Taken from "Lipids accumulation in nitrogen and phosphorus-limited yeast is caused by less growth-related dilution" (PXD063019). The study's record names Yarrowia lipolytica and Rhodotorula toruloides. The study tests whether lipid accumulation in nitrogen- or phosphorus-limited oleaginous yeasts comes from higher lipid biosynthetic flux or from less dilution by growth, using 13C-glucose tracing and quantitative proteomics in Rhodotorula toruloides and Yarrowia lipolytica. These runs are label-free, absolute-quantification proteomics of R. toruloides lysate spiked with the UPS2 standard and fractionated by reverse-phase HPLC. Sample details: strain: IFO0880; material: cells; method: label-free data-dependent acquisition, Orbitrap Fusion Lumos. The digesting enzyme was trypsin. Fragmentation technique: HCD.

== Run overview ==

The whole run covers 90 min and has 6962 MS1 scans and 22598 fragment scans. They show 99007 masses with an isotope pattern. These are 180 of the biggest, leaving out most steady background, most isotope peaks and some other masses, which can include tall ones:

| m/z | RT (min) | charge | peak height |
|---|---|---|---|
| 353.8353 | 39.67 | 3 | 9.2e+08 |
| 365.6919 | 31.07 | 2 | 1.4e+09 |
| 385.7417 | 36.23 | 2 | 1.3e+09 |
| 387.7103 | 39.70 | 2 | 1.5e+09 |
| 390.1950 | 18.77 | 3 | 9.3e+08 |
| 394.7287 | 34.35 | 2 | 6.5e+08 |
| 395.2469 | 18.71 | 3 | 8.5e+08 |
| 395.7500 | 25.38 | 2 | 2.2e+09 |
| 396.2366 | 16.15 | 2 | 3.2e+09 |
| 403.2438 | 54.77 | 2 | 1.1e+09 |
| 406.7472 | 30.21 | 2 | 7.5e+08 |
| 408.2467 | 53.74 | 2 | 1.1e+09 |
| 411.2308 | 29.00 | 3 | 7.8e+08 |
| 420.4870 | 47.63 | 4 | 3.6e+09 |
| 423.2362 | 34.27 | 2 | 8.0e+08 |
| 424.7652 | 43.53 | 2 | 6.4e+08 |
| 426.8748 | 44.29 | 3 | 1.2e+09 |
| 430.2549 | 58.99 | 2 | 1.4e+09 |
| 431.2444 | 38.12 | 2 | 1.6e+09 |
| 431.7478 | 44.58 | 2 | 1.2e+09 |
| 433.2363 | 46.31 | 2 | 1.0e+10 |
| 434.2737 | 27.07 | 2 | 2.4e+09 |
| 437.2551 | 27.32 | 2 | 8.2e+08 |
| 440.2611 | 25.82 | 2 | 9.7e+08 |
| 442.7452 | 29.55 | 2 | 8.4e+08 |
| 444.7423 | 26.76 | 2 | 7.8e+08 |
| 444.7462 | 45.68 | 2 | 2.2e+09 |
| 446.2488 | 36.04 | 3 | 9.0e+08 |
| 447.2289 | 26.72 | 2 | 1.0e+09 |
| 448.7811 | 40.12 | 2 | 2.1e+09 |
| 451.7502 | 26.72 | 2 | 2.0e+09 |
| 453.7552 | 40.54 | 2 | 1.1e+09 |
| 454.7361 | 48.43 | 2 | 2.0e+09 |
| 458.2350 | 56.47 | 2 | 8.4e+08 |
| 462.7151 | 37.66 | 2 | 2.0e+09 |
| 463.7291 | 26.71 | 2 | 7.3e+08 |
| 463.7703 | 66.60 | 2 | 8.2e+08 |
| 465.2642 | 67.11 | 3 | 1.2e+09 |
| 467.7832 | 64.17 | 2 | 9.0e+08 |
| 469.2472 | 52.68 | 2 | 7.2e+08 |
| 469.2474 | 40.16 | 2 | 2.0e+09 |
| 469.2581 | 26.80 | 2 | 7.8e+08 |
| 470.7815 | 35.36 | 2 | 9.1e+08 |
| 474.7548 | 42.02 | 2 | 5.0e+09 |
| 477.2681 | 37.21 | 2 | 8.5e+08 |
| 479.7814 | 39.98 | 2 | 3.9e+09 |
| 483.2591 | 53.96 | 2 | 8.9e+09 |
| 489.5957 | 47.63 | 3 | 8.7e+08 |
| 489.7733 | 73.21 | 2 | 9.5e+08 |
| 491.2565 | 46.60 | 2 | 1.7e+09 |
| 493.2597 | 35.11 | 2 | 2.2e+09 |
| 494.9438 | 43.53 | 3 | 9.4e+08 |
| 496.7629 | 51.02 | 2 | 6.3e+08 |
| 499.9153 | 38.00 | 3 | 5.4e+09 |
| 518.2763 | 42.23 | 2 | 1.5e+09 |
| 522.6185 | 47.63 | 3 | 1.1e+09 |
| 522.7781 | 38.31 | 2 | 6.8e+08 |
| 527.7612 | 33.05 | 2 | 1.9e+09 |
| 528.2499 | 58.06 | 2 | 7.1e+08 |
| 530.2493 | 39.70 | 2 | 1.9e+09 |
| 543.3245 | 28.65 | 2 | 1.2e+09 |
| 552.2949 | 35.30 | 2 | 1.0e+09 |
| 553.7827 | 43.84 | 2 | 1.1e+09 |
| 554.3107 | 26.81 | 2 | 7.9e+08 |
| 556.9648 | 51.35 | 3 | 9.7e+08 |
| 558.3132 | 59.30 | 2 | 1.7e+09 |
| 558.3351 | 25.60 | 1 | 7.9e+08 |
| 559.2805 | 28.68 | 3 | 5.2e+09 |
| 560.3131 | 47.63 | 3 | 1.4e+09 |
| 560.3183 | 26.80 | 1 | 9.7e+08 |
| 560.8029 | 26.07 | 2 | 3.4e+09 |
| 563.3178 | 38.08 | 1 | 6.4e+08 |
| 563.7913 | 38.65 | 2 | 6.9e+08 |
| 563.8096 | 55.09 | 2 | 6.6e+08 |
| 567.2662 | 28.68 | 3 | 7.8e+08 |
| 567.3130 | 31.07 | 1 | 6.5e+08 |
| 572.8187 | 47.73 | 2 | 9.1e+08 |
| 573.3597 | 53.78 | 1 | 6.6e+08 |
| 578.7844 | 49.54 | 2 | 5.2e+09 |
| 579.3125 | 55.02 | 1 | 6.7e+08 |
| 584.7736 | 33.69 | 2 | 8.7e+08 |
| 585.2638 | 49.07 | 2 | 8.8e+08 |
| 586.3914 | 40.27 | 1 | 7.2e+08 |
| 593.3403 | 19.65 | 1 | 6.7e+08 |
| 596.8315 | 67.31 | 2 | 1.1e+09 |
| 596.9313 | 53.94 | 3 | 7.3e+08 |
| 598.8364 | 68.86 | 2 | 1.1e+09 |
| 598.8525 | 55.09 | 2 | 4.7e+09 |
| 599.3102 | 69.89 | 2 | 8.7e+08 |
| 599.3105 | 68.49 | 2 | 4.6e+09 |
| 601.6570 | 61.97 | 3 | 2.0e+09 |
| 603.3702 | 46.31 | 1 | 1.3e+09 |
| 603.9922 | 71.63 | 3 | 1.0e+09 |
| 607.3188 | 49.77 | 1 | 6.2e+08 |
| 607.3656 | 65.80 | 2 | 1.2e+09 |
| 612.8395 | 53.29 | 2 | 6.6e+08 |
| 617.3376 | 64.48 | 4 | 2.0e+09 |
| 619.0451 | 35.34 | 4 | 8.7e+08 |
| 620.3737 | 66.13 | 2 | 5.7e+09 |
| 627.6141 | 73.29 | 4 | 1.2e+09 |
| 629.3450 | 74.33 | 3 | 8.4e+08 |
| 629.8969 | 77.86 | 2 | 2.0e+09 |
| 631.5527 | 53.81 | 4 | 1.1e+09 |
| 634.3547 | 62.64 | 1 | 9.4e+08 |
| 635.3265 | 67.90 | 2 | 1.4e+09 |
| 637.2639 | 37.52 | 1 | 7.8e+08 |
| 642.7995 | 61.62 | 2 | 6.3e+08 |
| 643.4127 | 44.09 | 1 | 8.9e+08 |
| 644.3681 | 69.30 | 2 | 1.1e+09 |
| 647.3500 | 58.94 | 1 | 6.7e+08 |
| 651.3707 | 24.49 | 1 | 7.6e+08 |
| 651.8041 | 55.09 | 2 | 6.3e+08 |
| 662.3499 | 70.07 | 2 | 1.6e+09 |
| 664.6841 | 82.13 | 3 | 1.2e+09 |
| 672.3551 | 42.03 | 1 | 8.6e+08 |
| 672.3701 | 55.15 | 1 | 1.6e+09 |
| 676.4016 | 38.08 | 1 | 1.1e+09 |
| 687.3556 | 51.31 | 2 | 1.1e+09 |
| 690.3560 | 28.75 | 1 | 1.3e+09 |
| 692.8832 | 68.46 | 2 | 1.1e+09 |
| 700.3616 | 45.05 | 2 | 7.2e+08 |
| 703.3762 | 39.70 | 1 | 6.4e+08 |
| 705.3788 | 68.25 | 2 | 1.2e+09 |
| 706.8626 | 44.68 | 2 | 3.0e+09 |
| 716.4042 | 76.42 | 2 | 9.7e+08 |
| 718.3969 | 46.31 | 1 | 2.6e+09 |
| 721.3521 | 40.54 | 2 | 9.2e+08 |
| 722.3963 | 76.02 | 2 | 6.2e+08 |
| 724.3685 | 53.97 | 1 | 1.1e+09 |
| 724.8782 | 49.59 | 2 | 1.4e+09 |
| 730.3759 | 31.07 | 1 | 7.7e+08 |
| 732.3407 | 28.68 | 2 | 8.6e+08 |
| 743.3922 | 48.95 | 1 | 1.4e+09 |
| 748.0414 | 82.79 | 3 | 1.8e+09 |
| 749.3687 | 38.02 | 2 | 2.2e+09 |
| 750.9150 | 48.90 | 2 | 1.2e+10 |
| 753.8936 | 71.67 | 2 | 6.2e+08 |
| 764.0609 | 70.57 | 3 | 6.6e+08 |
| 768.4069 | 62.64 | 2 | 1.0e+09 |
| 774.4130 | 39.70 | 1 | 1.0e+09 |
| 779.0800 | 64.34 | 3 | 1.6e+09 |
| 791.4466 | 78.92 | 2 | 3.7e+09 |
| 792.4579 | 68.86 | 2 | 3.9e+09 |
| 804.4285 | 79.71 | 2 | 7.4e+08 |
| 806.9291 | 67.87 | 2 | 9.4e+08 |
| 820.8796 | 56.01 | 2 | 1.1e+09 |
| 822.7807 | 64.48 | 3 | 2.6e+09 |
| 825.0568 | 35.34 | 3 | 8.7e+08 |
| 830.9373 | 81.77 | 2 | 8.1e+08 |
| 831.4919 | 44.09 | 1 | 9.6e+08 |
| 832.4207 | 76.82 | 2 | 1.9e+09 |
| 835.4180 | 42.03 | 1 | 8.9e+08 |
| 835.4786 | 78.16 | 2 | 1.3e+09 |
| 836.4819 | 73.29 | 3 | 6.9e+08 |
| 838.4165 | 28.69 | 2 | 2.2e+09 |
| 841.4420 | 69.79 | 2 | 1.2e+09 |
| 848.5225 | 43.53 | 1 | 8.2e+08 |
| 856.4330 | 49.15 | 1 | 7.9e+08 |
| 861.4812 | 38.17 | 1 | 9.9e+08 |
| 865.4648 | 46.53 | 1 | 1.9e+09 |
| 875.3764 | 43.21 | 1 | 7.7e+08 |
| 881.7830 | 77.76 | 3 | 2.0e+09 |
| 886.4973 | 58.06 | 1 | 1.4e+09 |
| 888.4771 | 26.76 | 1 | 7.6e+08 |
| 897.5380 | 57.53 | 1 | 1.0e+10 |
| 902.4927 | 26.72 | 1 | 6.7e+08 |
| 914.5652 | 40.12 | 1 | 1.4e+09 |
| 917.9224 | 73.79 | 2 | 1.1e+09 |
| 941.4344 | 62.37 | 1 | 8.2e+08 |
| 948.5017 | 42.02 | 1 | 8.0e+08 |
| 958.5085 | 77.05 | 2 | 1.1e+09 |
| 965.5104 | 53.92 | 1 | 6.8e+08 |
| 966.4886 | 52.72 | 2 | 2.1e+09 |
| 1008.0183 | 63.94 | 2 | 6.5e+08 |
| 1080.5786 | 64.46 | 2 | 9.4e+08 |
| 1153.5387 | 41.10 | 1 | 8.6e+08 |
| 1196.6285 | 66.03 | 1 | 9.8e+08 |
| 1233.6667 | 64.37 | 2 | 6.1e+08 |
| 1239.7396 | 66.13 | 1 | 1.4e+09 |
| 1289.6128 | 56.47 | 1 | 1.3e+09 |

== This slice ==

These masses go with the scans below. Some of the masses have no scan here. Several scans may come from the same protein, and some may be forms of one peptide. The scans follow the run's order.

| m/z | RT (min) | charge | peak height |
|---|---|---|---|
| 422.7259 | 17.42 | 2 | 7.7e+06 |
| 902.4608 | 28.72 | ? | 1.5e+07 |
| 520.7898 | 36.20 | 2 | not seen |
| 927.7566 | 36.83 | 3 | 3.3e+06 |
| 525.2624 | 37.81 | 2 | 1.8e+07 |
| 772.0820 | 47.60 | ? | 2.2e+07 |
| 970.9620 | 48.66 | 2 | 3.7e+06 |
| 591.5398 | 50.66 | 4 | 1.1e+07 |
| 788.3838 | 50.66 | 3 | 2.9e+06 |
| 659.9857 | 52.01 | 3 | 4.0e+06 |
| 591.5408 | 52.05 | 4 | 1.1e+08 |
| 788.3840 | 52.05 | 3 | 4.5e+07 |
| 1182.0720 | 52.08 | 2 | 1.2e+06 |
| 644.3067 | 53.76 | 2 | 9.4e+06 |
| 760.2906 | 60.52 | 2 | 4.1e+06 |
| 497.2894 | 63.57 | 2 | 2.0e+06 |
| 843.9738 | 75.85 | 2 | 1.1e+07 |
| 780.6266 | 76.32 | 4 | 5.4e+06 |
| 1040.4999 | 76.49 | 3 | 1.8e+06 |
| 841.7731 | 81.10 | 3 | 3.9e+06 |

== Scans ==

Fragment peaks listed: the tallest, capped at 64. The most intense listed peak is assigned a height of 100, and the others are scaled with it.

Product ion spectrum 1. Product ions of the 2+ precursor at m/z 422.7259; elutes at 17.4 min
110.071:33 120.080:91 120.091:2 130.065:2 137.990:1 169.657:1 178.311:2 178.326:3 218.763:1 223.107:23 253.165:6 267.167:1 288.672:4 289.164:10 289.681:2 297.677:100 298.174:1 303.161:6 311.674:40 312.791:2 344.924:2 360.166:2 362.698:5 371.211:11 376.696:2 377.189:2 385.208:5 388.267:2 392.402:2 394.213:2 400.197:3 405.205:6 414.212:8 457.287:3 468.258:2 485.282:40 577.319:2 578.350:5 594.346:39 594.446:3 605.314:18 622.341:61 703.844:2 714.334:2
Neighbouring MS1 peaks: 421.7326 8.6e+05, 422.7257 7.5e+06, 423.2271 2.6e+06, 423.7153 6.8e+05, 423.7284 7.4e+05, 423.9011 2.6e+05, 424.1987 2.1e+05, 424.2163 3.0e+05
Interpretation: unknown

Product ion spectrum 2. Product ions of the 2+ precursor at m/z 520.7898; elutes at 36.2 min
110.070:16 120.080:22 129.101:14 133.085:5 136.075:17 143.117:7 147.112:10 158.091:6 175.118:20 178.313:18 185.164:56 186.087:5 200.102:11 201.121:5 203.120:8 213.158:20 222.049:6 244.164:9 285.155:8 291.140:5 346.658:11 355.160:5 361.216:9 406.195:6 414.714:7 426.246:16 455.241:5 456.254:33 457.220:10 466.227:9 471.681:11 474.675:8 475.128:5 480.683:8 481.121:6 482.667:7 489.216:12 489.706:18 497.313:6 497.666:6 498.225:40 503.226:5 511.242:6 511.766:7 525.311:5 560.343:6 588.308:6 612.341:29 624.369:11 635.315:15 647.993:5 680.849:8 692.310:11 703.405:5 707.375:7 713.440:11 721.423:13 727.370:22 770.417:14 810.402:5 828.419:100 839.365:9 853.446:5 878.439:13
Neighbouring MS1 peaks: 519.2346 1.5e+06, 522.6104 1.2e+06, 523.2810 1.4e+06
Interpretation: LVTDSVPGPR
Assignment confidence: 0.99
Source protein: 4-aminobutyrate aminotransferase (FGENESH: predicted gene_8.189, A0A0K3CHQ2)
Assignments: 828.42 y8 | 185.16 a2 | 612.34 y6 | 727.37 y7 | 213.16 b2 | 175.12 y1 | 426.25 y4 | 414.71 y8^2 | 158.09 y1-NH3 | 406.20 y8-NH3^2 | 810.40 y8-H2O | 455.24 y9-H2O^2 | 525.31 y5

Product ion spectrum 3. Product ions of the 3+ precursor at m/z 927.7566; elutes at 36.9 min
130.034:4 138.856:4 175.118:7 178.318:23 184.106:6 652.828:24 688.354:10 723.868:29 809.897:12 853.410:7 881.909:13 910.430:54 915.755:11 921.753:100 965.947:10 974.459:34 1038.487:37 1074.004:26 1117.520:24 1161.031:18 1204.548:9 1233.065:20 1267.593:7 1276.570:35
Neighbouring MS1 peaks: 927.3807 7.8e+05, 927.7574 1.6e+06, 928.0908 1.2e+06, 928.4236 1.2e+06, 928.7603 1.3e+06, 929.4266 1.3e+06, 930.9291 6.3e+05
Interpretation: QTSGSSSAQQGGSGDAAPAMGRPFGGTSAR
Assignment confidence: 0.99
Source protein: non-specific serine/threonine protein kinase (AAT19DRAFT_11164, A0A2S9ZXD3)
Assignments: 921.75 parent-H2O^3 | 910.43 y20^2 | 1038.49 y22^2 | 1276.57 y28^2 | 974.46 y21^2 | 723.87 y15^2 | 1074.00 y23^2 | 652.83 y13^2 | 1117.52 b24^2 | 1233.07 y27^2 | 1161.03 y25^2 | 881.91 y19^2 | 809.90 y17^2 | 965.95 y21-NH3^2 | 688.35 y14^2 | 1204.55 y26^2 | 1267.59 y28-H2O^2 | 853.41 y18^2 | 175.12 y1

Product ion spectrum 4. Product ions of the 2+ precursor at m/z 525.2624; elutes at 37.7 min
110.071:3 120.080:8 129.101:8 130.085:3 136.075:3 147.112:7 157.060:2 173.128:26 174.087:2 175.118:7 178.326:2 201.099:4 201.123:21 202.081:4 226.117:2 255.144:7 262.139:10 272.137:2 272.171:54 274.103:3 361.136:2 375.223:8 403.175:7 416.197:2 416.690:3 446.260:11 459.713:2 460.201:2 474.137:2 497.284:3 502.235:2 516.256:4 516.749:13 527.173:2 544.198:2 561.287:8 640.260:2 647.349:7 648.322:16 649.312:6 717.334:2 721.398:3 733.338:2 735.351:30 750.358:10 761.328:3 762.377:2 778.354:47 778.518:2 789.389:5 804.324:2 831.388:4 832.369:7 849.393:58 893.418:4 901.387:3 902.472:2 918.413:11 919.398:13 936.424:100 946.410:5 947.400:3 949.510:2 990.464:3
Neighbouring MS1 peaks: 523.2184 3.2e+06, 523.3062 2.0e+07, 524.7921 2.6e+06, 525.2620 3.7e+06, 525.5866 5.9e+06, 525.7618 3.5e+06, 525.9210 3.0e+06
Interpretation: RMDVFEPR
Assignment confidence: 0.99
Source protein: histone deacetylase (FGENESH: predicted gene_12.13, A0A0K3CMS6)
Assignments: 272.17 y2 | 778.35 b6 | 516.75 parent-NH3^2 | 750.36 a6 | 120.08 imm F | 175.12 y1 | 403.18 b3 | 255.14 y2-NH3 | 647.35 y5 | 649.31 b5 | 893.42 y7 | 516.26 parent-H2O^2 | 761.33 b6-NH3 | 762.38 y6

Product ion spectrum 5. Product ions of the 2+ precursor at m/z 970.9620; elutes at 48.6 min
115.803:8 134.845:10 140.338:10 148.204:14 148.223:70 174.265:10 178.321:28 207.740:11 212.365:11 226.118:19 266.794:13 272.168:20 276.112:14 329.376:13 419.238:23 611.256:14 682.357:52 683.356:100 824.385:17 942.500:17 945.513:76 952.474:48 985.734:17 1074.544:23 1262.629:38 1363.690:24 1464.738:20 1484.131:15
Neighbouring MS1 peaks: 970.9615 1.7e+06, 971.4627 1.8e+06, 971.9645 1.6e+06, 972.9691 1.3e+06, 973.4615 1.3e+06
Interpretation: TNSSSTTSTEPNTTIFPR
Assignment confidence: 0.90
Source protein: GTPase activating rab protein (FGENESH: predicted gene_17.25, A0A0K3CVI0)
Assignments: 945.51 y8 | 682.36 y12^2 | 1262.63 y11 | 1363.69 y12 | 419.24 y3 | 1074.54 y9 | 1464.74 y13 | 272.17 y2

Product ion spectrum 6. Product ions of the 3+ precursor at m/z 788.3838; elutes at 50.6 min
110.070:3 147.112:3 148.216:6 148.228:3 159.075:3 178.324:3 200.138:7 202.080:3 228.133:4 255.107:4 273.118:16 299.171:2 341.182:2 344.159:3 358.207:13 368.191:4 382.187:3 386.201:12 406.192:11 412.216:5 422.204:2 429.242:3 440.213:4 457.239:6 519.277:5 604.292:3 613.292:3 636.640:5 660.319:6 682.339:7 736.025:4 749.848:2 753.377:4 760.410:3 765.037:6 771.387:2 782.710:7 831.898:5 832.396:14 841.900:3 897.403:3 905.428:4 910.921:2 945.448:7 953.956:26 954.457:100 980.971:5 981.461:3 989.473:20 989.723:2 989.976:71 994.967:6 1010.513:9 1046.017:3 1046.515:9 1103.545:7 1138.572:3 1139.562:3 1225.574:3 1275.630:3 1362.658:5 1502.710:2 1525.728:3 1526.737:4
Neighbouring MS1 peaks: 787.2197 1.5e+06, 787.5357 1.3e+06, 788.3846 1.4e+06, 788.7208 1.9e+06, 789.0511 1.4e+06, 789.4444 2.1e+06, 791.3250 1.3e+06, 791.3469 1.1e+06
Interpretation: ASNIAPFHYSHQGSLAYIGSDK
Assignment confidence: 0.99
Source protein: NADH:ubiquinone reductase (non-electrogenic) (RHTO0S_03e08020g, A0A061AL67)
Assignments: 953.96 y17^2 | 989.47 y18^2 | 273.12 b3 | 832.40 b16-H2O^2 | 358.21 a4 | 386.20 b4 | 406.19 y4 | 1010.51 y10 | 682.34 y6 | 945.45 y17-NH3^2 | 782.71 parent-NH3^3 | 200.14 internal NI-CO | 457.24 b5 | 980.97 y18-NH3^2 | 519.28 y5 | 831.90 y15^2 | 1362.66 y13 | 905.43 y16^2 | 753.38 y7 | 1526.74 y14 13C | 255.11 b3-H2O | 440.21 b5-NH3 | 228.13 internal NI | 368.19 b4-H2O | 202.08 internal SN | 110.07 imm H | 1225.57 b11 | 1138.57 y11 | 1525.73 y14 | 429.24 a5 | 613.29 b11^2 | 159.08 b2 | 1275.63 y12 | 1046.02 y19^2 | 147.11 y1 | 382.19 internal PFH | 299.17 internal NIA

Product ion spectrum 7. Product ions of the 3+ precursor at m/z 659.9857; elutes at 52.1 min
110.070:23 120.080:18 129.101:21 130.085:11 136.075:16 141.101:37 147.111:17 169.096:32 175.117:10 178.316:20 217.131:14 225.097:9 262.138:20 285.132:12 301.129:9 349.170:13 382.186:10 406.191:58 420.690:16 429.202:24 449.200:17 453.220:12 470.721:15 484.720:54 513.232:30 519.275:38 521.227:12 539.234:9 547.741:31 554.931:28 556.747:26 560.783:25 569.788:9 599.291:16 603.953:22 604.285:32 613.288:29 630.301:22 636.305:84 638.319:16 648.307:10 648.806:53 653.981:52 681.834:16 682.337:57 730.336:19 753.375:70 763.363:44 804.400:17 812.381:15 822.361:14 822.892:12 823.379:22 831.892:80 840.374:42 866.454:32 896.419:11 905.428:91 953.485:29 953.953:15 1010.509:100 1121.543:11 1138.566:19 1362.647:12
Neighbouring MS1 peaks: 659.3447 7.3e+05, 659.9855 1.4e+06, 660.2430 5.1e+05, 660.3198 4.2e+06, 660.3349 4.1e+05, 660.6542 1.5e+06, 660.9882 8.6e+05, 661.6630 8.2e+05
Compared with scan 6, the neutral mass is about 385.19 Da lighter. Shared peaks include scan 6's y6, y7, y10, y11, y13, y15^2, y16^2 and y17^2. Moved by the same mass, divided by the ion's charge: that scan's b11 to 840.37 (b7 here), b11^2 to 420.69 (b7^2 here).
Interpretation: APFHYSHQGSLAYIGSDK
Assignment confidence: 0.99
Source protein: NADH:ubiquinone reductase (non-electrogenic) (RHTO0S_03e08020g, A0A061AL67)
Assignments: 1010.51 y10 | 905.43 y16^2 | 636.31 y17^3 | 831.89 y15^2 | 753.38 y7 | 406.19 y4 | 682.34 y6 | 484.72 b8^2 | 648.81 b12^2 | 653.98 parent-H2O^3 | 763.36 y14^2 | 840.37 b7 | 519.28 y5 | 141.10 a2 | 604.29 b11-H2O^2 | 866.45 y8 | 169.10 b2 | 547.74 b10-H2O^2 | 513.23 b9^2 | 953.49 y9 | 613.29 b11^2 | 554.93 y15^3 | 556.75 b10^2 | 560.78 y11-H2O^2 | 110.07 imm H | 823.38 y15-NH3^2 | 603.95 y16^3 | 129.10 y1-H2O | 262.14 y2 | 730.34 b13^2 | 1138.57 y11 | 120.08 imm F | 147.11 y1 | 681.83 y13^2 | 136.08 imm Y | 638.32 y12^2 | 420.69 b7^2 | 812.38 a7 | 953.95 y17^2 | 822.36 b7-H2O | 349.17 y3 | 822.89 y15-H2O^2 | 453.22 b4 | 285.13 internal FH | 1362.65 y13 | 1121.54 y11-NH3 | 896.42 y16-H2O^2 | 130.09 y1-NH3 | 382.19 internal PFH | 301.13 internal HY | 569.79 y11^2 | 225.10 internal SH

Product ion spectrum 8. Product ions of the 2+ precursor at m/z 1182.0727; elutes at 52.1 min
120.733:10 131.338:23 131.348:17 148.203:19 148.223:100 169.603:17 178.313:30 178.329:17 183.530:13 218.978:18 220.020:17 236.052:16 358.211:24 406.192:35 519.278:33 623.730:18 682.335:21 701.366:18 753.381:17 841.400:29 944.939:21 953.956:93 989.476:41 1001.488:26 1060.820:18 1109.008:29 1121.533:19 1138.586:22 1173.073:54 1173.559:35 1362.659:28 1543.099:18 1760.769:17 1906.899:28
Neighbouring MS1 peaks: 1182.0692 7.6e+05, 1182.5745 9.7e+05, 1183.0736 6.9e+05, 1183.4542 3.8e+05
Same neutral mass as scan 6, in a different charge state. The peaks in common include scan 6's y4, y5, y6, y7, y11, y13, y17^2 and y18^2.
Interpretation: ASNIAPFHYSHQGSLAYIGSDK
Assignment confidence: 0.90
Source protein: NADH:ubiquinone reductase (non-electrogenic) (RHTO0S_03e08020g, A0A061AL67)
Assignments: 953.96 y17^2 | 1173.07 parent-H2O^2 | 989.48 y18^2 | 1173.56 parent-NH3^2 | 406.19 y4 | 519.28 y5 | 841.40 b16^2 | 1109.01 b21^2 | 1362.66 y13 | 1906.90 y17 | 1001.49 b9 | 1138.59 y11 | 682.34 y6 | 944.94 y17-H2O^2 | 1121.53 y11-NH3 | 701.37 b7 | 753.38 y7

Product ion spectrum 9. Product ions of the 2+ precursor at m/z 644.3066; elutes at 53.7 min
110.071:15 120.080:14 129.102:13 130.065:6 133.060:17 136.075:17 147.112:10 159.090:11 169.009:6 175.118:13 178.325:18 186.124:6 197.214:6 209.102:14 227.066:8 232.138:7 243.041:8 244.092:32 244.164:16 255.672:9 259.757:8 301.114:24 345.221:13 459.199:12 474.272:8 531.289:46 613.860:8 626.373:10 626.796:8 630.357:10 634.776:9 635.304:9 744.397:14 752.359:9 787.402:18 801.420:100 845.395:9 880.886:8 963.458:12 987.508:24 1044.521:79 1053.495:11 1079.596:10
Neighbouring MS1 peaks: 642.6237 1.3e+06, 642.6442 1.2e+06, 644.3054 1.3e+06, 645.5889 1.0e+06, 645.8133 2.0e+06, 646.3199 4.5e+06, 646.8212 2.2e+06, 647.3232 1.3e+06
Interpretation: DQGWGNVGELGR
Assignment confidence: 0.99
Source protein: non-specific serine/threonine protein kinase (AAT19DRAFT_11164, A0A2S9ZXD3)
Assignments: 801.42 y8 | 1044.52 y10 | 531.29 y5 | 244.09 b2 | 301.11 b3 | 987.51 y9 | 744.40 y7 | 345.22 y3 | 175.12 y1 | 159.09 imm W | 630.36 y6 | 635.30 parent-H2O^2 | 227.07 b2-NH3 | 474.27 y4 | 232.14 y2

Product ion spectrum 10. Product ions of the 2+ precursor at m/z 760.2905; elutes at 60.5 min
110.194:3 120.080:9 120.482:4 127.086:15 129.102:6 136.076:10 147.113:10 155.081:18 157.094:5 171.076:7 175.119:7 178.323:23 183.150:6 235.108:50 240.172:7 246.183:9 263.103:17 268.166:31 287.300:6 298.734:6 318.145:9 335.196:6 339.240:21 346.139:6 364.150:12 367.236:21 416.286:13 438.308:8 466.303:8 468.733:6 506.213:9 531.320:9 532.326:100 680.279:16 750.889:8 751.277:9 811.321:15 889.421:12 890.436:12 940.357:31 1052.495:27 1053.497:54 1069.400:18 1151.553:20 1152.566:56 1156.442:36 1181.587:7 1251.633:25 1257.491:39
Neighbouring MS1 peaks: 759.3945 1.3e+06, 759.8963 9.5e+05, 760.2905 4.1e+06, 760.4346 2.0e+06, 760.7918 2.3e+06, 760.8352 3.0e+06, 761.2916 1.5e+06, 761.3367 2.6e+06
Interpretation: DFTSEEMSSC[+125.0477]MK
Assignment confidence: 0.99
Source protein: 4-aminobutyrate aminotransferase (FGENESH: predicted gene_8.189, A0A0K3CHQ2)
Assignments: 235.11 a2 | 1257.49 y10 | 1156.44 y9 | 940.36 y7 | 1069.40 y8 | 263.10 b2 | 680.28 y5 | 811.32 y6 | 364.15 b3 | 147.11 y1 | 751.28 parent-H2O^2 | 506.21 y3 | 120.08 imm F | 346.14 b3-H2O | 129.10 y1-H2O

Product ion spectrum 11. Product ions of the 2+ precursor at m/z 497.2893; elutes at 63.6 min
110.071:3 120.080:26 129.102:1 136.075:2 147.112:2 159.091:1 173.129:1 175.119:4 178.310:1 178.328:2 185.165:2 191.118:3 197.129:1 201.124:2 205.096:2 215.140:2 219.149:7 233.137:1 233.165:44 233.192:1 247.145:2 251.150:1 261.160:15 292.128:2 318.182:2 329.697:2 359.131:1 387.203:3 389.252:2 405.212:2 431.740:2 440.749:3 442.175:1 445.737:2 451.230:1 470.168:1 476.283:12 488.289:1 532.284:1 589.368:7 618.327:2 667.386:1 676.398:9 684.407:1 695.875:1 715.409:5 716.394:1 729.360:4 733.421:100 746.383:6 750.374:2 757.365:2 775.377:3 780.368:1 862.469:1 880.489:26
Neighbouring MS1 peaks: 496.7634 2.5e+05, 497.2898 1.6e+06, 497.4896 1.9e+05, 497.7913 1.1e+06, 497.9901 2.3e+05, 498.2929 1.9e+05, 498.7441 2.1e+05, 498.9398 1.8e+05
Interpretation: LFGSLSLTR
Assignment confidence: 0.99
Source protein: 4-aminobutyrate aminotransferase (FGENESH: predicted gene_8.189, A0A0K3CHQ2)
Assignments: 733.42 y7 | 233.17 a2 | 880.49 y8 | 120.08 imm F | 261.16 b2 | 476.28 y4 | 676.40 y6 | 589.37 y5 | 715.41 y7-H2O | 175.12 y1 | 440.75 y8^2 | 387.20 b4-H2O | 318.18 b3 | 389.25 y3 | 201.12 internal SL | 205.10 internal FG | 292.13 internal FGS | 405.21 b4 | 215.14 internal LT | 431.74 y8-H2O^2 | 329.70 y6-H2O^2 | 488.29 parent-H2O^2 | 862.47 y8-H2O | 716.39 y7-NH3 | 197.13 internal LT-H2O | 173.13 internal SL-CO

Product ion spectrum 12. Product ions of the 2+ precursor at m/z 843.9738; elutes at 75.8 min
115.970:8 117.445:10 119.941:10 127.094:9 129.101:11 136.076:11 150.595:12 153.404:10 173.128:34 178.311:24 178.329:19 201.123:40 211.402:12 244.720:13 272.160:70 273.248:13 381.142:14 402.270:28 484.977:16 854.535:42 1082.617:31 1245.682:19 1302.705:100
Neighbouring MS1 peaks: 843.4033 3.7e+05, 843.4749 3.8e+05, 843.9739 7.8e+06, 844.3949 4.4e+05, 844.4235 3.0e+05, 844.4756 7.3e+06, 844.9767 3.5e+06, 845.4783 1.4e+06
Interpretation: SIAIGYNNPELIALAK
Assignment confidence: 0.45
Lower-ranked matches: SIAIGYNNPELLALAK 0.45
Source protein: 4-aminobutyrate aminotransferase (FGENESH: predicted gene_8.189, A0A0K3CHQ2)
Assignments under the best match: 1302.71 y12 | 272.16 b3 | 854.54 y8 | 201.12 b2 | 173.13 a2 | 1082.62 y10 | 402.27 y4 | 1245.68 y11 | 136.08 imm Y | 129.10 y1-H2O

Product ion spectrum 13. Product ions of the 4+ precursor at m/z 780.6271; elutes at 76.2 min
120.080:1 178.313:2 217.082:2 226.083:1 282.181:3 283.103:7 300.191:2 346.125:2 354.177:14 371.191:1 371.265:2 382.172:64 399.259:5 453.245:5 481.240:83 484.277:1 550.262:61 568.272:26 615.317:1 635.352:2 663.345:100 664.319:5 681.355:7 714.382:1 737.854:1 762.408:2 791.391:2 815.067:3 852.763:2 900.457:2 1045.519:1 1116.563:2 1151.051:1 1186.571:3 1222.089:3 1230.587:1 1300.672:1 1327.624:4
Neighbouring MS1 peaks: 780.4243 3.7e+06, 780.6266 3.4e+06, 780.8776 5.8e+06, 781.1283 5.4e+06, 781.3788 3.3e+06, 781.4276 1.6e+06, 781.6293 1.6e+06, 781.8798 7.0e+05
Interpretation: TDEFAIAAMNRPALGSFPSNEWSETIHK
Assignment confidence: 0.90
Source protein: 4-aminobutyrate aminotransferase (FGENESH: predicted gene_8.189, A0A0K3CHQ2)
Assignments: 664.32 y11^2 | 1327.62 y11 | 1222.09 y22^2 | 815.07 y22^3 | 1186.57 y21^2 | 217.08 b2 | 346.13 b3 | 900.46 y7 | 852.76 y23^3 | 791.39 y21^3 | 1151.05 y20^2 | 120.08 imm F | 714.38 y6 | 737.85 y12^2 | 1230.59 y10

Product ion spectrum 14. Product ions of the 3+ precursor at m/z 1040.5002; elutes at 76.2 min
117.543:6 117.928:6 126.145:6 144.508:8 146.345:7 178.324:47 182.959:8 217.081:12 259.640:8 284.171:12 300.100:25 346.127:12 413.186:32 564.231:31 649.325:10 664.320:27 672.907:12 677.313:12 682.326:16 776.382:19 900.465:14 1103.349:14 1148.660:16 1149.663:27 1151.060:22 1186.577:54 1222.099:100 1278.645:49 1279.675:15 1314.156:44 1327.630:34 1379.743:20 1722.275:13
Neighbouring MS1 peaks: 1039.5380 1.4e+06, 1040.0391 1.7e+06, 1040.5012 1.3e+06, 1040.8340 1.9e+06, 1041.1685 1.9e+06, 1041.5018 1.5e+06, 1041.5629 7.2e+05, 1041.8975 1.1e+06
The same neutral mass as scan 13, at another charge and at about the same time. The peaks in common include scan 13's b2, b3, y7, y11, y11^2, y20^2, y21^2 and y22^2.
Interpretation: TDEFAIAAMNRPALGSFPSNEWSETIHK
Assignment confidence: 0.90
Source protein: 4-aminobutyrate aminotransferase (FGENESH: predicted gene_8.189, A0A0K3CHQ2)
Assignments: 1222.10 y22^2 | 1186.58 y21^2 | 1278.65 y23^2 | 1314.16 y24^2 | 1327.63 y11 | 564.23 b5 | 664.32 y11^2 | 1151.06 y20^2 | 900.47 y7 | 284.17 y2 | 346.13 b3 | 677.31 b6 | 217.08 b2 | 649.33 a6

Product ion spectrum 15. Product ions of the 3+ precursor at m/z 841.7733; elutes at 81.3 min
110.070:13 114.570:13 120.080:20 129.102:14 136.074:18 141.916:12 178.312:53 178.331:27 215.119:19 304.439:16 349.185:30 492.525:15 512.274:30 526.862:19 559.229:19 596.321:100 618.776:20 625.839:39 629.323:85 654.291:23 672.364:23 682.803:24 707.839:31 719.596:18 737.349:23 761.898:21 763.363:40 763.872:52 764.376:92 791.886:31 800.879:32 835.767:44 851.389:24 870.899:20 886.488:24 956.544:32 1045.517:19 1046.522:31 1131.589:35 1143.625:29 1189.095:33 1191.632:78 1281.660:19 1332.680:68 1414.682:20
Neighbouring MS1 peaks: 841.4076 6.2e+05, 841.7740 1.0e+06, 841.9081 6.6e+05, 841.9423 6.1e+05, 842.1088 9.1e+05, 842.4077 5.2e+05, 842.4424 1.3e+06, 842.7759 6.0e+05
Interpretation: [+42.0106]-STVSYRDPLASLPAHLTPLAEDK
Assignment confidence: 0.90
Source protein: BY PROTMAP: gi|472587976|gb|EMS25472.1| DOPA 4,5-dioxygenase [Rhodosporidium toruloides NP11] gi|647401520|emb|CDR47814.1| RHTO0S15e02344g1_1 [Rhodosporidium toruloides] (FGENESH: predicted gene_7.436, A0A0K3CI59)
Assignments: 596.32 y11^2 | 1191.63 y11 | 1332.68 b12 | 835.77 parent-H2O^3 | 1131.59 b21^2 | 1189.10 b22^2 | 512.27 y9^2 | 886.49 y8 | 851.39 b7 | 672.36 y6 | 136.07 imm Y | 129.10 y1-H2O | 110.07 imm H

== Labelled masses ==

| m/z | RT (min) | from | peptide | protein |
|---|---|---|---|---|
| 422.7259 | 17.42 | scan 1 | unassigned | - |
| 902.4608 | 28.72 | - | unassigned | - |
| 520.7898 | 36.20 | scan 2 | LVTDSVPGPR | 4-aminobutyrate aminotransferase (A0A0K3CHQ2) |
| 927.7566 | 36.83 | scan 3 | QTSGSSSAQQGGSGDAAPAMGRPFGGTSAR | non-specific serine/threonine protein kinase (A0A2S9ZXD3) |
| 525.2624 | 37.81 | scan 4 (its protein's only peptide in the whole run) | RMDVFEPR | histone deacetylase (A0A0K3CMS6) (rests on one peptide) |
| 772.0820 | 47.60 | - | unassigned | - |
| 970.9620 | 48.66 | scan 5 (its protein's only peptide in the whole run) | TNSSSTTSTEPNTTIFPR | GTPase activating rab protein (A0A0K3CVI0) (rests on one peptide) |
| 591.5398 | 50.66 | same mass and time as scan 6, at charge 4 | ASNIAPFHYSHQGSLAYIGSDK | NADH:ubiquinone reductase (non-electrogenic) (A0A061AL67) |
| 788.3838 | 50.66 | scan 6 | ASNIAPFHYSHQGSLAYIGSDK | NADH:ubiquinone reductase (non-electrogenic) (A0A061AL67) |
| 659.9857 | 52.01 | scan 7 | APFHYSHQGSLAYIGSDK | NADH:ubiquinone reductase (non-electrogenic) (A0A061AL67) |
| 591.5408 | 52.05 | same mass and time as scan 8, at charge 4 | ASNIAPFHYSHQGSLAYIGSDK | NADH:ubiquinone reductase (non-electrogenic) (A0A061AL67) |
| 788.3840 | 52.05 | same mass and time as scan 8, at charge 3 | ASNIAPFHYSHQGSLAYIGSDK | NADH:ubiquinone reductase (non-electrogenic) (A0A061AL67) |
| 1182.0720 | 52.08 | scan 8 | ASNIAPFHYSHQGSLAYIGSDK | NADH:ubiquinone reductase (non-electrogenic) (A0A061AL67) |
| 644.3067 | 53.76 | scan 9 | DQGWGNVGELGR | non-specific serine/threonine protein kinase (A0A2S9ZXD3) |
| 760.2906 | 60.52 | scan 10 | DFTSEEMSSC[+125.0477]MK | 4-aminobutyrate aminotransferase (A0A0K3CHQ2) |
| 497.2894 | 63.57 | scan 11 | LFGSLSLTR | 4-aminobutyrate aminotransferase (A0A0K3CHQ2) |
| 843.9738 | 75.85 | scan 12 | SIAIGYNNPELIALAK (I or L uncertain) | 4-aminobutyrate aminotransferase (A0A0K3CHQ2) |
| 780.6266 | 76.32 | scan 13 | TDEFAIAAMNRPALGSFPSNEWSETIHK | 4-aminobutyrate aminotransferase (A0A0K3CHQ2) |
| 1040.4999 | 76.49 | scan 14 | TDEFAIAAMNRPALGSFPSNEWSETIHK | 4-aminobutyrate aminotransferase (A0A0K3CHQ2) |
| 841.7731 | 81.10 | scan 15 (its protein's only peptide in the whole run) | [+42.0106]-STVSYRDPLASLPAHLTPLAEDK | BY PROTMAP: gi|472587976|gb|EMS25472.1| DOPA 4,5-dioxygenase [Rhodosporidium toruloides NP11] gi|647401520|emb|CDR47814.1| RHTO0S15e02344g1_1 [Rhodosporidium toruloides] (A0A0K3CI59) (rests on one peptide) |

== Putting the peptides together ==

- Scans 2, 10, 11, 12, 13 and 14: 5 peptides of 4-aminobutyrate aminotransferase (FGENESH: predicted gene_8.189, A0A0K3CHQ2). These scans cover residues 47-56, 104-147, 193-204 and 226-234 of its 509 residues.
- Scans 3 and 9: 2 peptides of non-specific serine/threonine protein kinase (AAT19DRAFT_11164, A0A2S9ZXD3). These scans cover residues 680-709 and 734-745 of its 1108 residues.
- Scans 6, 7 and 8: 2 peptides of NADH:ubiquinone reductase (non-electrogenic) (RHTO0S_03e08020g, A0A061AL67). These scans cover residues 519-540 of its 597 residues.